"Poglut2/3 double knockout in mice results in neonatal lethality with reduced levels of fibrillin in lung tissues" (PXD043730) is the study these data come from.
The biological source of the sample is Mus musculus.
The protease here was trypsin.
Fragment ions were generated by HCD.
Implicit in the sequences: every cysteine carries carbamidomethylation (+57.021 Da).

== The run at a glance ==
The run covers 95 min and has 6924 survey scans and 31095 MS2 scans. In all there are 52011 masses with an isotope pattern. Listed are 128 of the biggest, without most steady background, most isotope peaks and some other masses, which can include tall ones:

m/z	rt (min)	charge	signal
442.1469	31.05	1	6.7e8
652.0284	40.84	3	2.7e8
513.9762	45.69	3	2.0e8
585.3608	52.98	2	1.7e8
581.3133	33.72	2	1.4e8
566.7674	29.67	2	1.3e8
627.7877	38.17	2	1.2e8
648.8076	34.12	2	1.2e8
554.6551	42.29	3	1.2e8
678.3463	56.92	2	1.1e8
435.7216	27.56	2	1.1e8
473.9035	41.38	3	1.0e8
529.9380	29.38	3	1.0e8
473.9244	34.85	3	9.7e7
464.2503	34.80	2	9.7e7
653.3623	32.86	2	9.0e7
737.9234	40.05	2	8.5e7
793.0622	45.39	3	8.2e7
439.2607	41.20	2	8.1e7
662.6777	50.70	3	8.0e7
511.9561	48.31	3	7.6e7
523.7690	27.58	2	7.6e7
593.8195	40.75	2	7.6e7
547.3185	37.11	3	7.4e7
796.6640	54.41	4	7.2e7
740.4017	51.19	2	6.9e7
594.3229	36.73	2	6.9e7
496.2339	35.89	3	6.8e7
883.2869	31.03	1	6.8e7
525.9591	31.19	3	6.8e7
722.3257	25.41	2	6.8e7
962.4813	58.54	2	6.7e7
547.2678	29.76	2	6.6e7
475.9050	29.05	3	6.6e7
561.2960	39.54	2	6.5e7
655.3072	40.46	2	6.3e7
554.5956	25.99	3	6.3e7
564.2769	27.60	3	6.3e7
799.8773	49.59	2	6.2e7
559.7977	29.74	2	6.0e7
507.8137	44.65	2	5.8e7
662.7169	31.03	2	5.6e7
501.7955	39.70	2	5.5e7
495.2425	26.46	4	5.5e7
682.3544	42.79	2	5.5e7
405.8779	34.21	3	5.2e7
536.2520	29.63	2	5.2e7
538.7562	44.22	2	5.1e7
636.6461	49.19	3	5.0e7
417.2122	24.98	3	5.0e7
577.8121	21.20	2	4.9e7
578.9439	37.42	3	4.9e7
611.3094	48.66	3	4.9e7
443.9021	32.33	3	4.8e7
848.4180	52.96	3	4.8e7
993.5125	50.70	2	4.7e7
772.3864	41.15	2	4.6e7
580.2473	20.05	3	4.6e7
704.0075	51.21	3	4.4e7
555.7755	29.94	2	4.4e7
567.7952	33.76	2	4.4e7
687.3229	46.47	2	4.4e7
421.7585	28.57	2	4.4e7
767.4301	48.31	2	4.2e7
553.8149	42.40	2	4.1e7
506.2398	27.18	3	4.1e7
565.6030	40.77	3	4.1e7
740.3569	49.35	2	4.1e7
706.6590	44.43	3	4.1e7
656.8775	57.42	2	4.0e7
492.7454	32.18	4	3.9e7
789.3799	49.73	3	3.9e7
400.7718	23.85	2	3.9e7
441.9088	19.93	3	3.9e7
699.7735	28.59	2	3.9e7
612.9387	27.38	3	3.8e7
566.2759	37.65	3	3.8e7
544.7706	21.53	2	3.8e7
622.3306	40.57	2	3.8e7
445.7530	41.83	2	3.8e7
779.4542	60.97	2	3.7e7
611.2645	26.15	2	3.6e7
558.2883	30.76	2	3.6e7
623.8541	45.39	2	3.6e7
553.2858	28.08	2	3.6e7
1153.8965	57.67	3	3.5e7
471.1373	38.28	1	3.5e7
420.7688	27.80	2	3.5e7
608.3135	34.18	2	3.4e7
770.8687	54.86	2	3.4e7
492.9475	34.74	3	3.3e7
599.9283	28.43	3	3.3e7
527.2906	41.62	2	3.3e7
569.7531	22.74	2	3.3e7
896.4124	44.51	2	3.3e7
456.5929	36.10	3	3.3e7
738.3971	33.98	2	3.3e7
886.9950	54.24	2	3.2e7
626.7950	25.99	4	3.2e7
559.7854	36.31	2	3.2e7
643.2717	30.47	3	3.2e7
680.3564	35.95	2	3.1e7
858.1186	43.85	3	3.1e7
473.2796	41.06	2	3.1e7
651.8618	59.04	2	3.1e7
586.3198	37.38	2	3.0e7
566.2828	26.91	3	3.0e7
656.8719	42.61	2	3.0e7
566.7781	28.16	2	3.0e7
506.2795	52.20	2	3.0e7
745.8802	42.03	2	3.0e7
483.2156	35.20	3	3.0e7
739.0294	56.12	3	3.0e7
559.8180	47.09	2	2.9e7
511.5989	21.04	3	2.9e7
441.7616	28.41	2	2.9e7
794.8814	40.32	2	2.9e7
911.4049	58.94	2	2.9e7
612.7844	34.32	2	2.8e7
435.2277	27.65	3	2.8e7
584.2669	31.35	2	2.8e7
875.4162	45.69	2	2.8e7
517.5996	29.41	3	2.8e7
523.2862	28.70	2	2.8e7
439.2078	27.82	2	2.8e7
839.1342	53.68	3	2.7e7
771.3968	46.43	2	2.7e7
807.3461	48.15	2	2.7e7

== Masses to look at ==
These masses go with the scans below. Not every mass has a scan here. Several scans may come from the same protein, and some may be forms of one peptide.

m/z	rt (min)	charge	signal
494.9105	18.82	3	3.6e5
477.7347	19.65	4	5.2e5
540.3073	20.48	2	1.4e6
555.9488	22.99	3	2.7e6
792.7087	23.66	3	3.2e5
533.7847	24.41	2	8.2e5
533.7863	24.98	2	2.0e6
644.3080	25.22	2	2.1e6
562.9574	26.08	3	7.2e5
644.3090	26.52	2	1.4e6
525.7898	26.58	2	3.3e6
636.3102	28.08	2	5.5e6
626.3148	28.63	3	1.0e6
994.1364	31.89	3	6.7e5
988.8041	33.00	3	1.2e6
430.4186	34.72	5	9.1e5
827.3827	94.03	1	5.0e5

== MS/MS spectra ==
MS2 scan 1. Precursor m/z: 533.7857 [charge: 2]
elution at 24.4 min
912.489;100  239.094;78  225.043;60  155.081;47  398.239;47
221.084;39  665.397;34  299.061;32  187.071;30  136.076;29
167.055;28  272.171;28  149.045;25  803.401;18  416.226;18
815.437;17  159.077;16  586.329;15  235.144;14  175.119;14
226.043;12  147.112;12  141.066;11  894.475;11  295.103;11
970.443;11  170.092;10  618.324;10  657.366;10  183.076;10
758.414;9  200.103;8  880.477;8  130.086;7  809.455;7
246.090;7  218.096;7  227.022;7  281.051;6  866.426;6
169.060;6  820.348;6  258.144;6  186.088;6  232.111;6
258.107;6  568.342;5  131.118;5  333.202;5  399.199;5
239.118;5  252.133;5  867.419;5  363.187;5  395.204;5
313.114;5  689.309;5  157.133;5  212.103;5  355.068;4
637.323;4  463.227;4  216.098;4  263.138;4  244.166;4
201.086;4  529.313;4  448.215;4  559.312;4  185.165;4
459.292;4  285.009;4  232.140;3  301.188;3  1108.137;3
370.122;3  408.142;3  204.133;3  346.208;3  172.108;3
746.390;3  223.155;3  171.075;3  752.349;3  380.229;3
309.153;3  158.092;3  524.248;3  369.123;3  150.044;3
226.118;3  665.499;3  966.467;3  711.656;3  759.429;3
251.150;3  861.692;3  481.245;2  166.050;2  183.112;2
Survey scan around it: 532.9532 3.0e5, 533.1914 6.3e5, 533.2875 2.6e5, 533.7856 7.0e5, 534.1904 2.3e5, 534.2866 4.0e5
Peptide: GPPGTAGIP[Oxidation]GAR
Match confidence: likely, 70%
Protein: Collagen alpha-1(III) chain (Col3a1, P08121), if the peptide is right
Marked peaks:
912.489: y10
155.081: b2
803.401: b10-H2O
416.226: y4
815.437: y9
586.329: y6
175.119: y1
894.475: y10-H2O
657.366: y7
758.414: y8
399.199: y4-NH3
252.133: b3
463.227: b6-H2O
529.313: y5
746.390: b9-H2O
309.153: b4
158.092: y1-NH3
481.245: b6

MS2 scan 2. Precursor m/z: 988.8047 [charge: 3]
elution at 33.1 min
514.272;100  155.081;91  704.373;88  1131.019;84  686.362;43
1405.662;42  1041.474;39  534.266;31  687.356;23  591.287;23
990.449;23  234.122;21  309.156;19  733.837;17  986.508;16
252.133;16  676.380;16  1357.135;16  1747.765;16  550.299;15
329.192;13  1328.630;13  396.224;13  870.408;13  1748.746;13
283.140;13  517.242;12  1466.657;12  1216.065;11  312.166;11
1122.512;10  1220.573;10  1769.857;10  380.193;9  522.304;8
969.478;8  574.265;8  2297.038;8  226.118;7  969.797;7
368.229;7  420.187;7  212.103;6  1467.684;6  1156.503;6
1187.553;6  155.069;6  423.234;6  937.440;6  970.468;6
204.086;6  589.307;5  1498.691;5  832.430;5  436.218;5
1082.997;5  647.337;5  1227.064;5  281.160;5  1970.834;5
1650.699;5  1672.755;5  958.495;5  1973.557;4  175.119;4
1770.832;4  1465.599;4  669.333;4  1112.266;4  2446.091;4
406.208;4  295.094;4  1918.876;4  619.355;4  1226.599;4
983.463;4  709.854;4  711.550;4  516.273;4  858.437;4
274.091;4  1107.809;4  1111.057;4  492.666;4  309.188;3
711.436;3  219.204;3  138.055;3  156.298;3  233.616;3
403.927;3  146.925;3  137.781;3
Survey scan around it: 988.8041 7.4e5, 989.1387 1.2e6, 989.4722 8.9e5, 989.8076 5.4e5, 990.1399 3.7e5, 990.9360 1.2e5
Peptide: GPPGPQGLPGQPGTAGEPGRDGNPGSDGQPGR
Match confidence: confident, 98%
Protein: Collagen alpha-1(III) chain (Col3a1, P08121)
Marked peaks:
514.272: y5
155.081: b2
704.373: b8
1131.019: y24²⁺
686.362: b8-H2O
1405.662: y30²⁺
1041.474: y11
534.266: b6
591.287: b7
234.122: b3-H2O
309.156: b4
733.837: y15²⁺
986.508: b11
252.133: b3
676.380: a8
1357.135: y29²⁺
550.299: int. PGPQGL
329.192: y3
1328.630: y28²⁺
396.224: int. PQGL
870.408: y9
283.140: int. GPQ
517.242: b6-NH3
1466.657: y15
1216.065: y26²⁺
312.166: y3-NH3
1122.512: y24-NH3²⁺
380.193: int. PGPQ
969.478: b11-NH3
574.265: b7-NH3
226.118: int. PQ
969.797: y31³⁺
212.103: int. NP
1156.503: y12
1187.553: y25²⁺
937.440: y30³⁺
281.160: a4
175.119: y1
406.208: b5
858.437: b10

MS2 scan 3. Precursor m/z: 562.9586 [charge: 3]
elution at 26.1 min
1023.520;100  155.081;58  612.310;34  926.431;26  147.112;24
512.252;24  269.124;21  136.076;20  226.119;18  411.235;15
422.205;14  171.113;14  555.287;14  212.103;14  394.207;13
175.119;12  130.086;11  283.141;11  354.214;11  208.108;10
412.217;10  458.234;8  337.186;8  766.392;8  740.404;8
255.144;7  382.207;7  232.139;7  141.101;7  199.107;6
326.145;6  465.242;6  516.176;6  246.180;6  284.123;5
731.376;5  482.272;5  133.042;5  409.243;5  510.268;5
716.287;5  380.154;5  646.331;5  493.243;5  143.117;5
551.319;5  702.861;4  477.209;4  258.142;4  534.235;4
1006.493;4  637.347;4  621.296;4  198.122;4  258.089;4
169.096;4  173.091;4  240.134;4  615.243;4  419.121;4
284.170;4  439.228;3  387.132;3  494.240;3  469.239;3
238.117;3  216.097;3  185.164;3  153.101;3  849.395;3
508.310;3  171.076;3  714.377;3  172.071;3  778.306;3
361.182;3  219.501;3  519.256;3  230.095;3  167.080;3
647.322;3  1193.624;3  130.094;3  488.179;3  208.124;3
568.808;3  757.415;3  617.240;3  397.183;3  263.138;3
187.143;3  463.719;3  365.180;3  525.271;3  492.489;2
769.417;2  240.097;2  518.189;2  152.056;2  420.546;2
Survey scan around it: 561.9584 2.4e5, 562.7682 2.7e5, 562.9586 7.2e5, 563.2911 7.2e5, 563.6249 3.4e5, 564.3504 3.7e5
Peptide: GPAGPNGIPGEKGPPGER
Match confidence: confident, 99%
Protein: Collagen alpha-1(III) chain (Col3a1, P08121)
Marked peaks:
1023.520: y10
155.081: b2
612.310: y6
269.124: int. GPN
226.119: b3
171.113: int. GI
555.287: y5
212.103: int. PN
175.119: y1
283.141: b4
208.108: b3-H2O
412.217: int. PGEK
458.234: y4
740.404: y7
255.144: a4
382.207: int. PNGI
141.101: int. PA-CO
326.145: int. GPNG
284.123: int. PGE
731.376: y15²⁺
646.331: b8-H2O
143.117: int. GI-CO
702.861: y14²⁺
477.209: b6-NH3
534.235: b7-NH3
1006.493: y10-NH3
198.122: a3
169.096: int. PA
494.240: b6
469.239: int. PGEKG
172.071: int. NG
361.182: y3
1193.624: y12
568.808: y11²⁺
Likely also present: TPCEEVYVK, 2+, precursor 562.77. Ions: y1 147.112, b2 199.107, y2 246.180, y3 409.243, b4 488.179, y4 508.310, b6 716.287, y6 766.392, y7 926.431

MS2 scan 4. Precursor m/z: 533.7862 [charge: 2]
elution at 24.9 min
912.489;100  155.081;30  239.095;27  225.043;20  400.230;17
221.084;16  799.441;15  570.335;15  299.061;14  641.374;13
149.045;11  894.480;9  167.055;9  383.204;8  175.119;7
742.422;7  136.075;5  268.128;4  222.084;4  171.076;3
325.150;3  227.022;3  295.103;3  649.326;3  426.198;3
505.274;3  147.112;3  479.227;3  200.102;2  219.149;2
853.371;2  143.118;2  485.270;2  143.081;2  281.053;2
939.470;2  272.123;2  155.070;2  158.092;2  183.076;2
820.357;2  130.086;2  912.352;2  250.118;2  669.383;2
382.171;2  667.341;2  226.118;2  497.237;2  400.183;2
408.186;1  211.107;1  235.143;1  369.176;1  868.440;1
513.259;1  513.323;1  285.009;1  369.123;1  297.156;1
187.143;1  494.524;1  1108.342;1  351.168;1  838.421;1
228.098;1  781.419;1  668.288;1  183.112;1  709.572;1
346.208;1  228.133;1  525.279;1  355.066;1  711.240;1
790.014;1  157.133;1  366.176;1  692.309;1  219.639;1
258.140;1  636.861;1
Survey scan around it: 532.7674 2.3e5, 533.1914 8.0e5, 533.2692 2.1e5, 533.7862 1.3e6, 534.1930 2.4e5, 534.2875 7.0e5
Peptide: GPP[Oxidation]GTAGIPGAR
Match confidence: probable, 90%
Protein: Collagen alpha-1(III) chain (Col3a1, P08121)
Marked peaks:
912.489: y10
155.081: b2
400.230: y4
799.441: y9
570.335: y6
641.374: y7
894.480: y10-H2O
383.204: y4-NH3
175.119: y1
742.422: y8
268.128: b3
171.076: int. P[Oxidation]G
325.150: b4
649.326: b8-H2O
426.198: b5
505.274: y11²⁺
479.227: b6-H2O
143.081: int. P[Oxidation]G-CO
272.123: int. P[Oxidation]GT
158.092: y1-NH3
250.118: b3-H2O
667.341: b8
226.118: int. PGA
497.237: b6
400.183: int. P[Oxidation]GTAG
408.186: b5-H2O
211.107: int. PP[Oxidation]
369.176: int. PP[Oxidation]GT
297.156: a4
183.112: int. PP[Oxidation]-CO

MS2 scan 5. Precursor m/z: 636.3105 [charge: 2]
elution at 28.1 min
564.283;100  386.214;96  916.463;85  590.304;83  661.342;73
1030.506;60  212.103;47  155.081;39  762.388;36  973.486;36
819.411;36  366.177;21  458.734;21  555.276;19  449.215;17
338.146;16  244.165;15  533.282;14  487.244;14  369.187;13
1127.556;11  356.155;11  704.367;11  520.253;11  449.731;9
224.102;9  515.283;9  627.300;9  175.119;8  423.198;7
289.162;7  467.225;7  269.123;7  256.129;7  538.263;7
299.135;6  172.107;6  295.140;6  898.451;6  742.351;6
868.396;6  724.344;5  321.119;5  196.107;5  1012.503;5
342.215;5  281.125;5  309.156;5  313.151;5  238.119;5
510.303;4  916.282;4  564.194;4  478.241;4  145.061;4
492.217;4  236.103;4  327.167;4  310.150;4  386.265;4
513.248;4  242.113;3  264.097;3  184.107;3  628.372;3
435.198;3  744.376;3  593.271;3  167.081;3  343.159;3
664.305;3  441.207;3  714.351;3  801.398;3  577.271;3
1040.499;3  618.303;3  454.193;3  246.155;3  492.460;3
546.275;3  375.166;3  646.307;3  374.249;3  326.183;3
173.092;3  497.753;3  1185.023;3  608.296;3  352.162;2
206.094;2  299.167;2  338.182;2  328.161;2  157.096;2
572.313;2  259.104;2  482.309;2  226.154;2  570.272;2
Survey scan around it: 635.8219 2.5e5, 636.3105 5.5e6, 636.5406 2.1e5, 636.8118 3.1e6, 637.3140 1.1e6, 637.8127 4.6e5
Peptide: GSPGGPGTAGFPGGR
Match confidence: confident, 99%
Protein: Collagen alpha-1(III) chain (Col3a1, P08121)
Marked peaks:
564.283: y13²⁺
386.214: y4
916.463: y10
590.304: y6
661.342: y7
1030.506: y12
212.103: int. PGG
155.081: int. PG
762.388: y8
973.486: y11
819.411: y9
366.177: int. PGGPG
458.734: y10²⁺
555.276: y13-H2O²⁺
338.146: b5-H2O
533.282: y5
487.244: y11²⁺
369.187: y4-NH3
1127.556: y13
356.155: b5
449.731: y10-H2O²⁺
224.102: b3-H2O
627.300: prec-H2O²⁺
175.119: y1
289.162: y3
467.225: int. PGGPGT
269.123: int. GGPG
256.129: int. PGT
299.135: b4
898.451: y10-H2O
868.396: b11-H2O
1012.503: y12-H2O
281.125: b4-H2O
309.156: int. PGGP
313.151: int. GPGT
238.119: int. PGT-H2O
478.241: y11-H2O²⁺
145.061: b2
492.217: b7-H2O
327.167: int. PGTA
242.113: b3
435.198: b6-H2O
744.376: y8-H2O
593.271: b8-H2O
664.305: b9-H2O
801.398: y9-H2O
173.092: int. TA
328.161: a5

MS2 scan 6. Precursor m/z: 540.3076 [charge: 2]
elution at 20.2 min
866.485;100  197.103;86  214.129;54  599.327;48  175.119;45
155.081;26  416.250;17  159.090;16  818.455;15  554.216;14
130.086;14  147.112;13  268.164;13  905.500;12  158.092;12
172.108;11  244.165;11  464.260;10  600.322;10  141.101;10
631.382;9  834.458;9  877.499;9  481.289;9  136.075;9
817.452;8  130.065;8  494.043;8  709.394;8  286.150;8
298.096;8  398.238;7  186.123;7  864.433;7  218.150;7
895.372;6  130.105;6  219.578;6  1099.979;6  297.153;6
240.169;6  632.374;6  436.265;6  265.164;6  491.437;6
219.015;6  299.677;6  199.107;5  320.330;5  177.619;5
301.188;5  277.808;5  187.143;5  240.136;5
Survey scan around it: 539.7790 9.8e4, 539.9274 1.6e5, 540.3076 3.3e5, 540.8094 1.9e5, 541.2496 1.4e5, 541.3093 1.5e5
Peptide: GRPGLPGAAGAR
Match confidence: probable, 90%
Protein: Collagen alpha-1(III) chain (Col3a1, P08121)
Marked peaks:
866.485: y10
197.103: b2-NH3
214.129: b2
599.327: y7
175.119: y1
155.081: int. PG
268.164: int. PGL
905.500: b11
158.092: y1-NH3
464.260: b5-NH3
834.458: b10
877.499: a11
481.289: b5
286.150: y3-NH3

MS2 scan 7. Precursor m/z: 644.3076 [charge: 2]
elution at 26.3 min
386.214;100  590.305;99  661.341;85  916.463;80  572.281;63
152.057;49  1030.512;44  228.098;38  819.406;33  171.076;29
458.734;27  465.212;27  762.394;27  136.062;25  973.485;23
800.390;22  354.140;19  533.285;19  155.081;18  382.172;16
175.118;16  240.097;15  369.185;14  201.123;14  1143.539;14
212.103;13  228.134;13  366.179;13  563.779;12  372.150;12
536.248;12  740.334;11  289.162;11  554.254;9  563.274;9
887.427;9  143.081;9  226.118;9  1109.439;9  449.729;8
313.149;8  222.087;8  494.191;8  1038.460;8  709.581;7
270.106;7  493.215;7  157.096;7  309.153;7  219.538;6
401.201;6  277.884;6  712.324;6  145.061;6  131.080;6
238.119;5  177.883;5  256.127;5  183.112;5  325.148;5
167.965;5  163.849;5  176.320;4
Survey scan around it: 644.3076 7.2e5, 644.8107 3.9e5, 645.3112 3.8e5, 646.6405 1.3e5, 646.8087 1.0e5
Compared with scan 5, this peptide measures about 15.99 Da heavier. Shared peaks include scan 5's y6, y7, y8, y9, y10, y10²⁺, y11 and y12. Moved by the same mass, divided by the ion's charge: scan 5's b5 to 372.150, y13 to 1143.539, y13²⁺ to 572.281.
Peptide: GSP[Oxidation]GGPGTAGFPGGR
Match confidence: probable, 90%
Protein: Collagen alpha-1(III) chain (Col3a1, P08121)
Marked peaks:
386.214: y4
590.305: y6
661.341: y7
916.463: y10
572.281: y13²⁺
1030.512: y12
228.098: int. P[Oxidation]GG
819.406: y9
171.076: int. P[Oxidation]G
458.734: y10²⁺
762.394: y8
973.485: y11
354.140: b5-H2O
533.285: y5
155.081: int. GP
382.172: int. P[Oxidation]GGPG
175.118: y1
240.097: b3-H2O
369.185: y4-NH3
1143.539: y13
212.103: int. GGP
563.779: y13-H2O²⁺ iso1
372.150: b5
289.162: y3
563.274: y13-H2O²⁺
143.081: int. P[Oxidation]G-CO
449.729: y10-H2O²⁺
313.149: int. GPGT
1038.460: b13-H2O
401.201: y9-H2O²⁺
145.061: b2
238.119: int. PGT-H2O
256.127: int. PGT
325.148: int. P[Oxidation]GGP

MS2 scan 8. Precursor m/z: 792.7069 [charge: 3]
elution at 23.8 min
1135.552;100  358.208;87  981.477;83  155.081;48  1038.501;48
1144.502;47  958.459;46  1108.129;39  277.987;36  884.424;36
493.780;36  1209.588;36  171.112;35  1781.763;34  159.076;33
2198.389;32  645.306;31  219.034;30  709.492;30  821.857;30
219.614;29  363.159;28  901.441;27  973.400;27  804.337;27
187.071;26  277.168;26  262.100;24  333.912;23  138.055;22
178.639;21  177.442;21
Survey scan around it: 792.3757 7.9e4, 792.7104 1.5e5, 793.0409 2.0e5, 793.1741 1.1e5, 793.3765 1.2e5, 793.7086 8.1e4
Peptide: GEPGPQGHAGAQGPPGPPGNNGSPGGK
Match confidence: probable, 90%
Protein: Collagen alpha-1(III) chain (Col3a1, P08121)
Marked peaks:
1135.552: y13
358.208: y4
981.477: y11
155.081: int. PG
1038.501: y12
1144.502: b13
884.424: y10
159.076: a2
645.306: y15²⁺
187.071: b2

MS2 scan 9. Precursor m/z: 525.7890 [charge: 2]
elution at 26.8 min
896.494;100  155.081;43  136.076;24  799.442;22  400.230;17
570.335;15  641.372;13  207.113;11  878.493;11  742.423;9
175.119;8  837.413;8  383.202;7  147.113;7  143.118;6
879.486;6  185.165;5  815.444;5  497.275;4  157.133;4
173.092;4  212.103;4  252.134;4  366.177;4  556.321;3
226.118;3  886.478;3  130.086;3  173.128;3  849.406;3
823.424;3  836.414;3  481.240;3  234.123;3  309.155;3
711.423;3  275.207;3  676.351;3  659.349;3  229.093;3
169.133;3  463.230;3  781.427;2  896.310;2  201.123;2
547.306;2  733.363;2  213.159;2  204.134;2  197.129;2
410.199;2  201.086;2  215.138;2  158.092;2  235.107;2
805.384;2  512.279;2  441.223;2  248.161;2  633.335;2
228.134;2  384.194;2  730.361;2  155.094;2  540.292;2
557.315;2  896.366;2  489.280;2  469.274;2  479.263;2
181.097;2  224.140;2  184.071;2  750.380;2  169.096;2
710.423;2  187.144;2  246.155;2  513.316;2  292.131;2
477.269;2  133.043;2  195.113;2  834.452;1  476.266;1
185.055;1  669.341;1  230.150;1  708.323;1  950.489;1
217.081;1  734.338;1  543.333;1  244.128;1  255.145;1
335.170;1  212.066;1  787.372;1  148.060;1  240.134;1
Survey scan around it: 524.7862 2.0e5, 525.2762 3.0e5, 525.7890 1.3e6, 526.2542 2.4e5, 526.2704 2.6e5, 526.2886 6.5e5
Relative to scan 4, the neutral mass is about 15.99 Da lighter. Shared peaks include that scan's b2, y1, y4, y6, y7, y8 and y9. Moved by the same mass: that scan's b3 to 252.134, b4 to 309.155, b5 to 410.199, b6 to 481.240, y10 to 896.494.
Peptide: GPPGTAGIPGAR
Match confidence: confident, 99%
Protein: Collagen alpha-1(III) chain (Col3a1, P08121)
Marked peaks:
896.494: y10
155.081: b2
799.442: y9
400.230: y4
570.335: y6
641.372: y7
742.423: y8
175.119: y1
383.202: y4-NH3
497.275: y11²⁺
173.092: int. TA
252.134: b3
226.118: int. PGA
481.240: b6
234.123: b3-H2O
309.155: b4
463.230: b6-H2O
781.427: y9-H2O
410.199: b5
158.092: y1-NH3
633.335: b8-H2O
224.140: a3
246.155: y2
513.316: y5
195.113: int. PP

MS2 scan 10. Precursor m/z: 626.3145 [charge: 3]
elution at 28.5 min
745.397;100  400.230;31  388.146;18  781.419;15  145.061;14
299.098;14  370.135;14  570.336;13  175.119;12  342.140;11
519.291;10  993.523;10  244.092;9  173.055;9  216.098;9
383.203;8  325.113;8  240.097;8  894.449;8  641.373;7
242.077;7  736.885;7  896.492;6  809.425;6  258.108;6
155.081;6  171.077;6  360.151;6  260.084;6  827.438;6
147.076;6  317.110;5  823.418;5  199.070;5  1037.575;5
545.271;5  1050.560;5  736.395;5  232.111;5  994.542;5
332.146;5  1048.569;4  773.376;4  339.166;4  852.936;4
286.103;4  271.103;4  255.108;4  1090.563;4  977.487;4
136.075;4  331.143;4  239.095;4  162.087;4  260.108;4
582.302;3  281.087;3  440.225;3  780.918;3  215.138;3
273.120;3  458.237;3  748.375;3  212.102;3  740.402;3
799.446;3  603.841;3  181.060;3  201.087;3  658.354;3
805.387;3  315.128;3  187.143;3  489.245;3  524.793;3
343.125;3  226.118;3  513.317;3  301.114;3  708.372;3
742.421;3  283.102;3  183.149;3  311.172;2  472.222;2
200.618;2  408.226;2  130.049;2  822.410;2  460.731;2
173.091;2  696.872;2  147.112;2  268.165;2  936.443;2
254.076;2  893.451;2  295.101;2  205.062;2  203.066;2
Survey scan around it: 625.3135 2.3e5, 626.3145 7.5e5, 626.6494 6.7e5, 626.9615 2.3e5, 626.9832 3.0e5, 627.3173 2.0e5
Relative to scan 9, this peptide measures about 826.36 Da heavier. Recurring here: scan 9's y1, y4, y5, y6, y7, y8, y9 and y10.
Peptide: GDSGAPGERGPPGTAGIPGAR
Match confidence: confident, 99%
Protein: Collagen alpha-1(III) chain (Col3a1, P08121)
Marked peaks:
745.397: y16²⁺
400.230: y4
388.146: b5
145.061: a2
299.098: b4-H2O
370.135: b5-H2O
570.336: y6
175.119: y1
173.055: b2
216.098: int. SGA
383.203: y4-NH3
641.373: y7
242.077: b3-H2O
736.885: y16-NH3²⁺
896.492: y10
809.425: y18²⁺
155.081: int. PG
360.151: a5
260.084: b3
317.110: b4
1050.560: y12
736.395: y16-H2O²⁺
852.936: y19²⁺
440.225: int. PGER
780.918: y17²⁺
799.446: y9
603.841: y13²⁺
226.118: int. GAP
513.317: y5
742.421: y8
200.618: y4²⁺
173.091: int. TA
696.872: y15²⁺
268.165: int. GIP
203.066: int. DS

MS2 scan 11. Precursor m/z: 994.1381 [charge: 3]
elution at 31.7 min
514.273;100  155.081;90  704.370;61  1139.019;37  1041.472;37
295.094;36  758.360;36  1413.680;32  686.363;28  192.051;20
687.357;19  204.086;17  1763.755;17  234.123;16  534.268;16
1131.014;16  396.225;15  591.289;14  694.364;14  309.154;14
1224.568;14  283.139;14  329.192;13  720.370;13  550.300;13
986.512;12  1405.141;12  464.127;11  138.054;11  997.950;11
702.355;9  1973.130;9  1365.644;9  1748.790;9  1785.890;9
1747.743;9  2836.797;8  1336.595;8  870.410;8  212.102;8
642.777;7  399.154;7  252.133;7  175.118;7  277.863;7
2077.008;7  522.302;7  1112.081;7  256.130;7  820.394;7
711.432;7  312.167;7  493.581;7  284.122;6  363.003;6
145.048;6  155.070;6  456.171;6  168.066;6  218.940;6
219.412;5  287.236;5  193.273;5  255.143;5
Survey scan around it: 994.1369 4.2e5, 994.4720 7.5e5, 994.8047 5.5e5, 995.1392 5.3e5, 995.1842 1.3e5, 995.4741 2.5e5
Peptide: GPPGPQGLPGQP[Oxidation]GTAGEPGRDGNPGSDGQPGR
Match confidence: unlikely, 20%
Other possibilities: GPPGPQGLPGQPGTAGEP[Oxidation]GRDGNPGSDGQPGR (unlikely, 20%)
These differ only in where the modification sits.
Protein: Collagen alpha-1(III) chain (Col3a1, P08121), if the peptide is right
Marked peaks (top candidate):
514.273: y5
155.081: b2
704.370: b8
1139.019: y24²⁺
1041.472: y11
1413.680: y30²⁺
686.363: b8-H2O
687.357: b8-NH3
234.123: b3-H2O
534.268: b6
396.225: int. PQGL
591.289: b7
309.154: b4
283.139: int. GPQ
329.192: y3
550.300: int. PGPQGL
986.512: b11
1405.141: y30-NH3²⁺
997.950: y21²⁺
870.410: y9
212.102: int. NP
252.133: b3
175.118: y1
312.167: y3-NH3
284.122: int. GEP

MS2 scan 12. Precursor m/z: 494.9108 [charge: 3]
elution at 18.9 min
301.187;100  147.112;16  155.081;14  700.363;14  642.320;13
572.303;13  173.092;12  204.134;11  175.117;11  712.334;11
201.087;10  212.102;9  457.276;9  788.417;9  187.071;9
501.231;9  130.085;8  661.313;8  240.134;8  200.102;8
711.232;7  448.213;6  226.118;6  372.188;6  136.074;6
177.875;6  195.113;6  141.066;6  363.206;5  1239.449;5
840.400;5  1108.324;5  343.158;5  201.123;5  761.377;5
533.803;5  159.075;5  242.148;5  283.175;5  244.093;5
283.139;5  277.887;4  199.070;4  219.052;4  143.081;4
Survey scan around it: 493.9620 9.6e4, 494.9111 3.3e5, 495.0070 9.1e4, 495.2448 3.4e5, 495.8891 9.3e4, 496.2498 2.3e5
Peptide: GEKGEPGGAGADGVPGK
Match confidence: confident, 99%
Protein: Collagen alpha-1(III) chain (Col3a1, P08121)
Marked peaks:
301.187: y3
147.112: y1
155.081: int. PG
700.363: y8
572.303: y6
204.134: y2
212.102: int. PGG
457.276: y5
187.071: b2
501.231: b5
130.085: y1-NH3
200.102: int. AGA
372.188: b4
159.075: a2
283.175: y3-H2O
244.093: int. GAD
283.139: int. PGGA

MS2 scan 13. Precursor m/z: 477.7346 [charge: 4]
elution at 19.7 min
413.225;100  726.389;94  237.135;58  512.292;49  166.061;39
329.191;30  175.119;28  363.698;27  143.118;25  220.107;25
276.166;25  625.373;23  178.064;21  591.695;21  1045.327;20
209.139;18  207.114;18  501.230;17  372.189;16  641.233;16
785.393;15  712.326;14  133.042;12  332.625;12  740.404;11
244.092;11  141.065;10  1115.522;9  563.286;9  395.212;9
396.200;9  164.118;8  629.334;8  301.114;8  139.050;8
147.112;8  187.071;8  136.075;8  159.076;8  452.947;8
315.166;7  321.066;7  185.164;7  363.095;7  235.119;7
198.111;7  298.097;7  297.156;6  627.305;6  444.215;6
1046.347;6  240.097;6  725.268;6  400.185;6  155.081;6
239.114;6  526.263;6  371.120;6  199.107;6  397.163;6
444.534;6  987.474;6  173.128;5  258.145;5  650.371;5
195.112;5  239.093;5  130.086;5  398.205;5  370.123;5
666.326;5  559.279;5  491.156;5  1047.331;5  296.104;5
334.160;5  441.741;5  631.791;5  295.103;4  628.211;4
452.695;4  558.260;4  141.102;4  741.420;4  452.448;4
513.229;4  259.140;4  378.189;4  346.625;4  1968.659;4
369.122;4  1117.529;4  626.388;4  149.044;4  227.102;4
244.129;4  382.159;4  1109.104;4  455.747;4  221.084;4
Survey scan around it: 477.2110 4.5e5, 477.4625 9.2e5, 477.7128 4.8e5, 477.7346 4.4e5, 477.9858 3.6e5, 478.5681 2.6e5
Against scan 12, this peptide measures about 425.20 Da heavier. Shared peaks include scan 12's b2, b4 and b5. Moved by the same mass: that scan's y2 to 629.334 (y6 here), y3 to 726.389 (y7 here).
Peptide: GEKGEPGGAGADGVPGKDGPR
Match confidence: confident, 99%
Protein: Collagen alpha-1(III) chain (Col3a1, P08121)
Marked peaks:
726.389: y7
329.191: y3
175.119: y1
363.698: y7²⁺
501.230: b5
372.189: b4
712.326: b8
244.092: int. GAD
563.286: y12²⁺
629.334: y6
301.114: int. GADG
187.071: b2
159.076: a2
315.166: b3
297.156: b3-H2O
444.215: y4
526.263: y11-NH3²⁺
398.205: int. PGKD
441.741: y9²⁺
631.791: b15-NH3²⁺
Likely also present: VHCCPHGASCDLVHTR, 4+, precursor 477.21. Ions: b2 237.135, y2 276.166, b3 397.163, y3 413.225, y4 512.292, y5 625.373, y6 740.404, y10 1115.522

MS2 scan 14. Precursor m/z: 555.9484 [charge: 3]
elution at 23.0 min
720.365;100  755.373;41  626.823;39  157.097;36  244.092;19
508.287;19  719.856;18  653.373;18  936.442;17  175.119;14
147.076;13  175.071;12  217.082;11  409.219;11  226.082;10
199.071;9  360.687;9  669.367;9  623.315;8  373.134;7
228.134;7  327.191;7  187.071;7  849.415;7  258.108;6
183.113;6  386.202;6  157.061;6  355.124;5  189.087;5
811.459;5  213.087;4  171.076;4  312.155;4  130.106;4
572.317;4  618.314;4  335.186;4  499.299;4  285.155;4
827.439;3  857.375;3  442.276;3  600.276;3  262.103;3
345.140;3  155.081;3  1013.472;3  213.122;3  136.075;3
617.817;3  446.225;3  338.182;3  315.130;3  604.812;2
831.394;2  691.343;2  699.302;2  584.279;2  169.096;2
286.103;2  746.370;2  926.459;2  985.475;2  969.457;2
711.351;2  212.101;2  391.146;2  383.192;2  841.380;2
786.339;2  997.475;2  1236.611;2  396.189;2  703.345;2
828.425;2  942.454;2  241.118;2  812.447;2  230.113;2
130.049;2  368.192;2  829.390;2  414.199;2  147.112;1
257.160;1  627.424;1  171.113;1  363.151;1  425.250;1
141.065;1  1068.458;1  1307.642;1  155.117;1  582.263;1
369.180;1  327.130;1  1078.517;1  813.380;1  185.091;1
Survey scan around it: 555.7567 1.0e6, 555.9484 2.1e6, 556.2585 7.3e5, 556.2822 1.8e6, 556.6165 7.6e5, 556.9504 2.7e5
Peptide: none found

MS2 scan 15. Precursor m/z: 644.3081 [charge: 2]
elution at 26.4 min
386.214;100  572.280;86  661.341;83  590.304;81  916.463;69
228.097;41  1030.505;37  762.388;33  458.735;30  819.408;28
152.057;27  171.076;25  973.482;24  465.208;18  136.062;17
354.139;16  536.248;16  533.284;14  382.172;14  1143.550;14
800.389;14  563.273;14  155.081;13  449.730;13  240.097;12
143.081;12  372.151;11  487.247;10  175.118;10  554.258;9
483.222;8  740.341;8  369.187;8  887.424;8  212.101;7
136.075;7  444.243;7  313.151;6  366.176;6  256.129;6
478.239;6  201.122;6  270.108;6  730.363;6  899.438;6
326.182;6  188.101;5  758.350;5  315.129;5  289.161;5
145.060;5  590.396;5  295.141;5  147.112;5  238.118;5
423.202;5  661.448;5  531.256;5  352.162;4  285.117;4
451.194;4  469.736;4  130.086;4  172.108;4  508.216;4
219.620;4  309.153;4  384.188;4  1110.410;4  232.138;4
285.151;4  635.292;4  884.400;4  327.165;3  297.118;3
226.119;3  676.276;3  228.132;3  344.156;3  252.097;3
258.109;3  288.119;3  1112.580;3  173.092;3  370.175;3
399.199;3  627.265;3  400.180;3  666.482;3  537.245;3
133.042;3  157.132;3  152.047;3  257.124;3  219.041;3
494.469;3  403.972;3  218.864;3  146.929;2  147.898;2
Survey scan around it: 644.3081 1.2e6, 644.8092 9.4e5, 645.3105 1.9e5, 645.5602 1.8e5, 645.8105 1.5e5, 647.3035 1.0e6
Same precursor as scan 7 and at about the same time. Recurring here: that scan's y8, y9, y10, y10²⁺, y11, y12, y13 and y13²⁺.
Peptide: GSP[Oxidation]GGPGTAGFPGGR
Match confidence: probable, 90%
Protein: Collagen alpha-1(III) chain (Col3a1, P08121)
Marked peaks:
386.214: y4
572.280: y13²⁺
661.341: y7
590.304: y6
916.463: y10
228.097: int. P[Oxidation]GG
1030.505: y12
762.388: y8
458.735: y10²⁺
819.408: y9
171.076: int. P[Oxidation]G
973.482: y11
354.139: b5-H2O
533.284: y5
382.172: int. P[Oxidation]GGPG
1143.550: y13
563.273: y13-H2O²⁺
155.081: int. GP
449.730: y10-H2O²⁺
240.097: b3-H2O
143.081: int. P[Oxidation]G-CO
372.151: b5
487.247: y11²⁺
175.118: y1
483.222: int. P[Oxidation]GGPGT
369.187: y4-NH3
212.101: int. GGP
313.151: int. GPGT
256.129: int. PGT
478.239: y11-H2O²⁺
899.438: y10-NH3
315.129: b4
289.161: y3
145.060: b2
238.118: int. PGT-H2O
531.256: int. PGTAGF
451.194: b6-H2O
508.216: b7-H2O
384.188: int. PGTAG
232.138: y2
327.165: int. PGTA
297.118: b4-H2O
344.156: a5
258.109: b3
173.092: int. TA

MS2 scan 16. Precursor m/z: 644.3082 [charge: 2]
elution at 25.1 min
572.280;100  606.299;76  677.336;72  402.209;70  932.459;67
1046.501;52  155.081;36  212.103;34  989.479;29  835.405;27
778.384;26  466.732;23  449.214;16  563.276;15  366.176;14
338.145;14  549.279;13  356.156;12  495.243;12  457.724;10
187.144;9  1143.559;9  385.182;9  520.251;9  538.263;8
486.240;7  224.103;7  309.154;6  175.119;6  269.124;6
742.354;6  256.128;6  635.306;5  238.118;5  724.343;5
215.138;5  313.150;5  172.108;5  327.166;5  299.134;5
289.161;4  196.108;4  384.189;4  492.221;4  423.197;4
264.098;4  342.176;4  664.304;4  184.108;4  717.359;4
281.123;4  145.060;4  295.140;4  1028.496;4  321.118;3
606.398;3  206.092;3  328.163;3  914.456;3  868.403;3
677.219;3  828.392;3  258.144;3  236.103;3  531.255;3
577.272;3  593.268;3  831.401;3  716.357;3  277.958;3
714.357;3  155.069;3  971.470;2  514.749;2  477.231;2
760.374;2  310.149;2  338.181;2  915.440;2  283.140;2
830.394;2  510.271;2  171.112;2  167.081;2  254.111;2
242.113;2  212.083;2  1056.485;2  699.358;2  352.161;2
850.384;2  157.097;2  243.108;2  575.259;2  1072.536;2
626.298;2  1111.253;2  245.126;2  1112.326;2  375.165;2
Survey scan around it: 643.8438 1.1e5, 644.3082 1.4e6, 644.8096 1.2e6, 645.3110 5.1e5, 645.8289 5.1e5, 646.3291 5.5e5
Same precursor as scan 15. A modification may sit on another residue here, which would move the fragments between the two sites. Shared peaks include scan 15's b2, y1, y3, y13 and y13²⁺.
Peptide: GSPGGPGTAGFP[Oxidation]GGR
Match confidence: probable, 90%
Protein: Collagen alpha-1(III) chain (Col3a1, P08121)
Marked peaks:
572.280: y13²⁺
606.299: y6
677.336: y7
402.209: y4
932.459: y10
1046.501: y12
155.081: int. PG
212.103: int. PGG
989.479: y11
835.405: y9
778.384: y8
466.732: y10²⁺
563.276: y13-H2O²⁺
366.176: int. PGGPG
338.145: b5-H2O
549.279: y5
356.156: b5
495.243: y11²⁺
457.724: y10-H2O²⁺
1143.559: y13
385.182: y4-NH3
486.240: y11-H2O²⁺
224.103: b3-H2O
309.154: int. PGGP
175.119: y1
269.124: int. GGPG
256.128: int. PGT
635.306: prec-H2O²⁺
238.118: int. PGT-H2O
313.150: int. GPGT
327.166: int. PGTA
299.134: b4
289.161: y3
384.189: int. PGTAG
492.221: b7-H2O
664.304: b9-H2O
281.123: b4-H2O
145.060: b2
1028.496: y12-H2O
328.163: a5
914.456: y10-H2O
531.255: int. PGTAGF
593.268: b8-H2O
971.470: y11-H2O
514.749: y12-H2O²⁺
760.374: y8-H2O
242.113: b3
375.165: int. GFP[Oxidation]G

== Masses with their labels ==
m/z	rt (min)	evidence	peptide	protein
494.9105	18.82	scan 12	GEKGEPGGAGADGVPGK	Col3a1
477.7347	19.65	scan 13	GEKGEPGGAGADGVPGKDGPR	Col3a1
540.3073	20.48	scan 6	GRPGLPGAAGAR	Col3a1
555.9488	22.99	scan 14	unknown	-
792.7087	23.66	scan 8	GEPGPQGHAGAQGPPGPPGNNGSPGGK	Col3a1
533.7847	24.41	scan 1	GPPGTAGIP[Oxidation]GAR (uncertain)	Col3a1, if the peptide is right
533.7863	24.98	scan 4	GPP[Oxidation]GTAGIPGAR	Col3a1
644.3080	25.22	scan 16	GSPGGPGTAGFP[Oxidation]GGR	Col3a1
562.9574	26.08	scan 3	GPAGPNGIPGEKGPPGER	Col3a1
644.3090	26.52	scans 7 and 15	GSP[Oxidation]GGPGTAGFPGGR	Col3a1
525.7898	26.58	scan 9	GPPGTAGIPGAR	Col3a1
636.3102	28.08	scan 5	GSPGGPGTAGFPGGR	Col3a1
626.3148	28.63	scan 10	GDSGAPGERGPPGTAGIPGAR	Col3a1
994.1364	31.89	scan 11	GPPGPQGLPGQP[Oxidation]GTAGEPGRDGNPGSDGQPGR (only a guess)	Col3a1, if the peptide is right
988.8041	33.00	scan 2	GPPGPQGLPGQPGTAGEPGRDGNPGSDGQPGR	Col3a1
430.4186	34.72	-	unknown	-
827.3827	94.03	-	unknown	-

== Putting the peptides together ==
- Scans 2, 3, 4, 5, 6, 7, 8, 9, 10, 12, 13, 15 and 16: 9 peptides of Collagen alpha-1(III) chain (Col3a1, P08121). These scans cover residues 308-319, 368-394, 491-508, 674-694, 740-760, 863-877 and 992-1023 of its 1464 residues. Scans 1 and 11 may belong here too.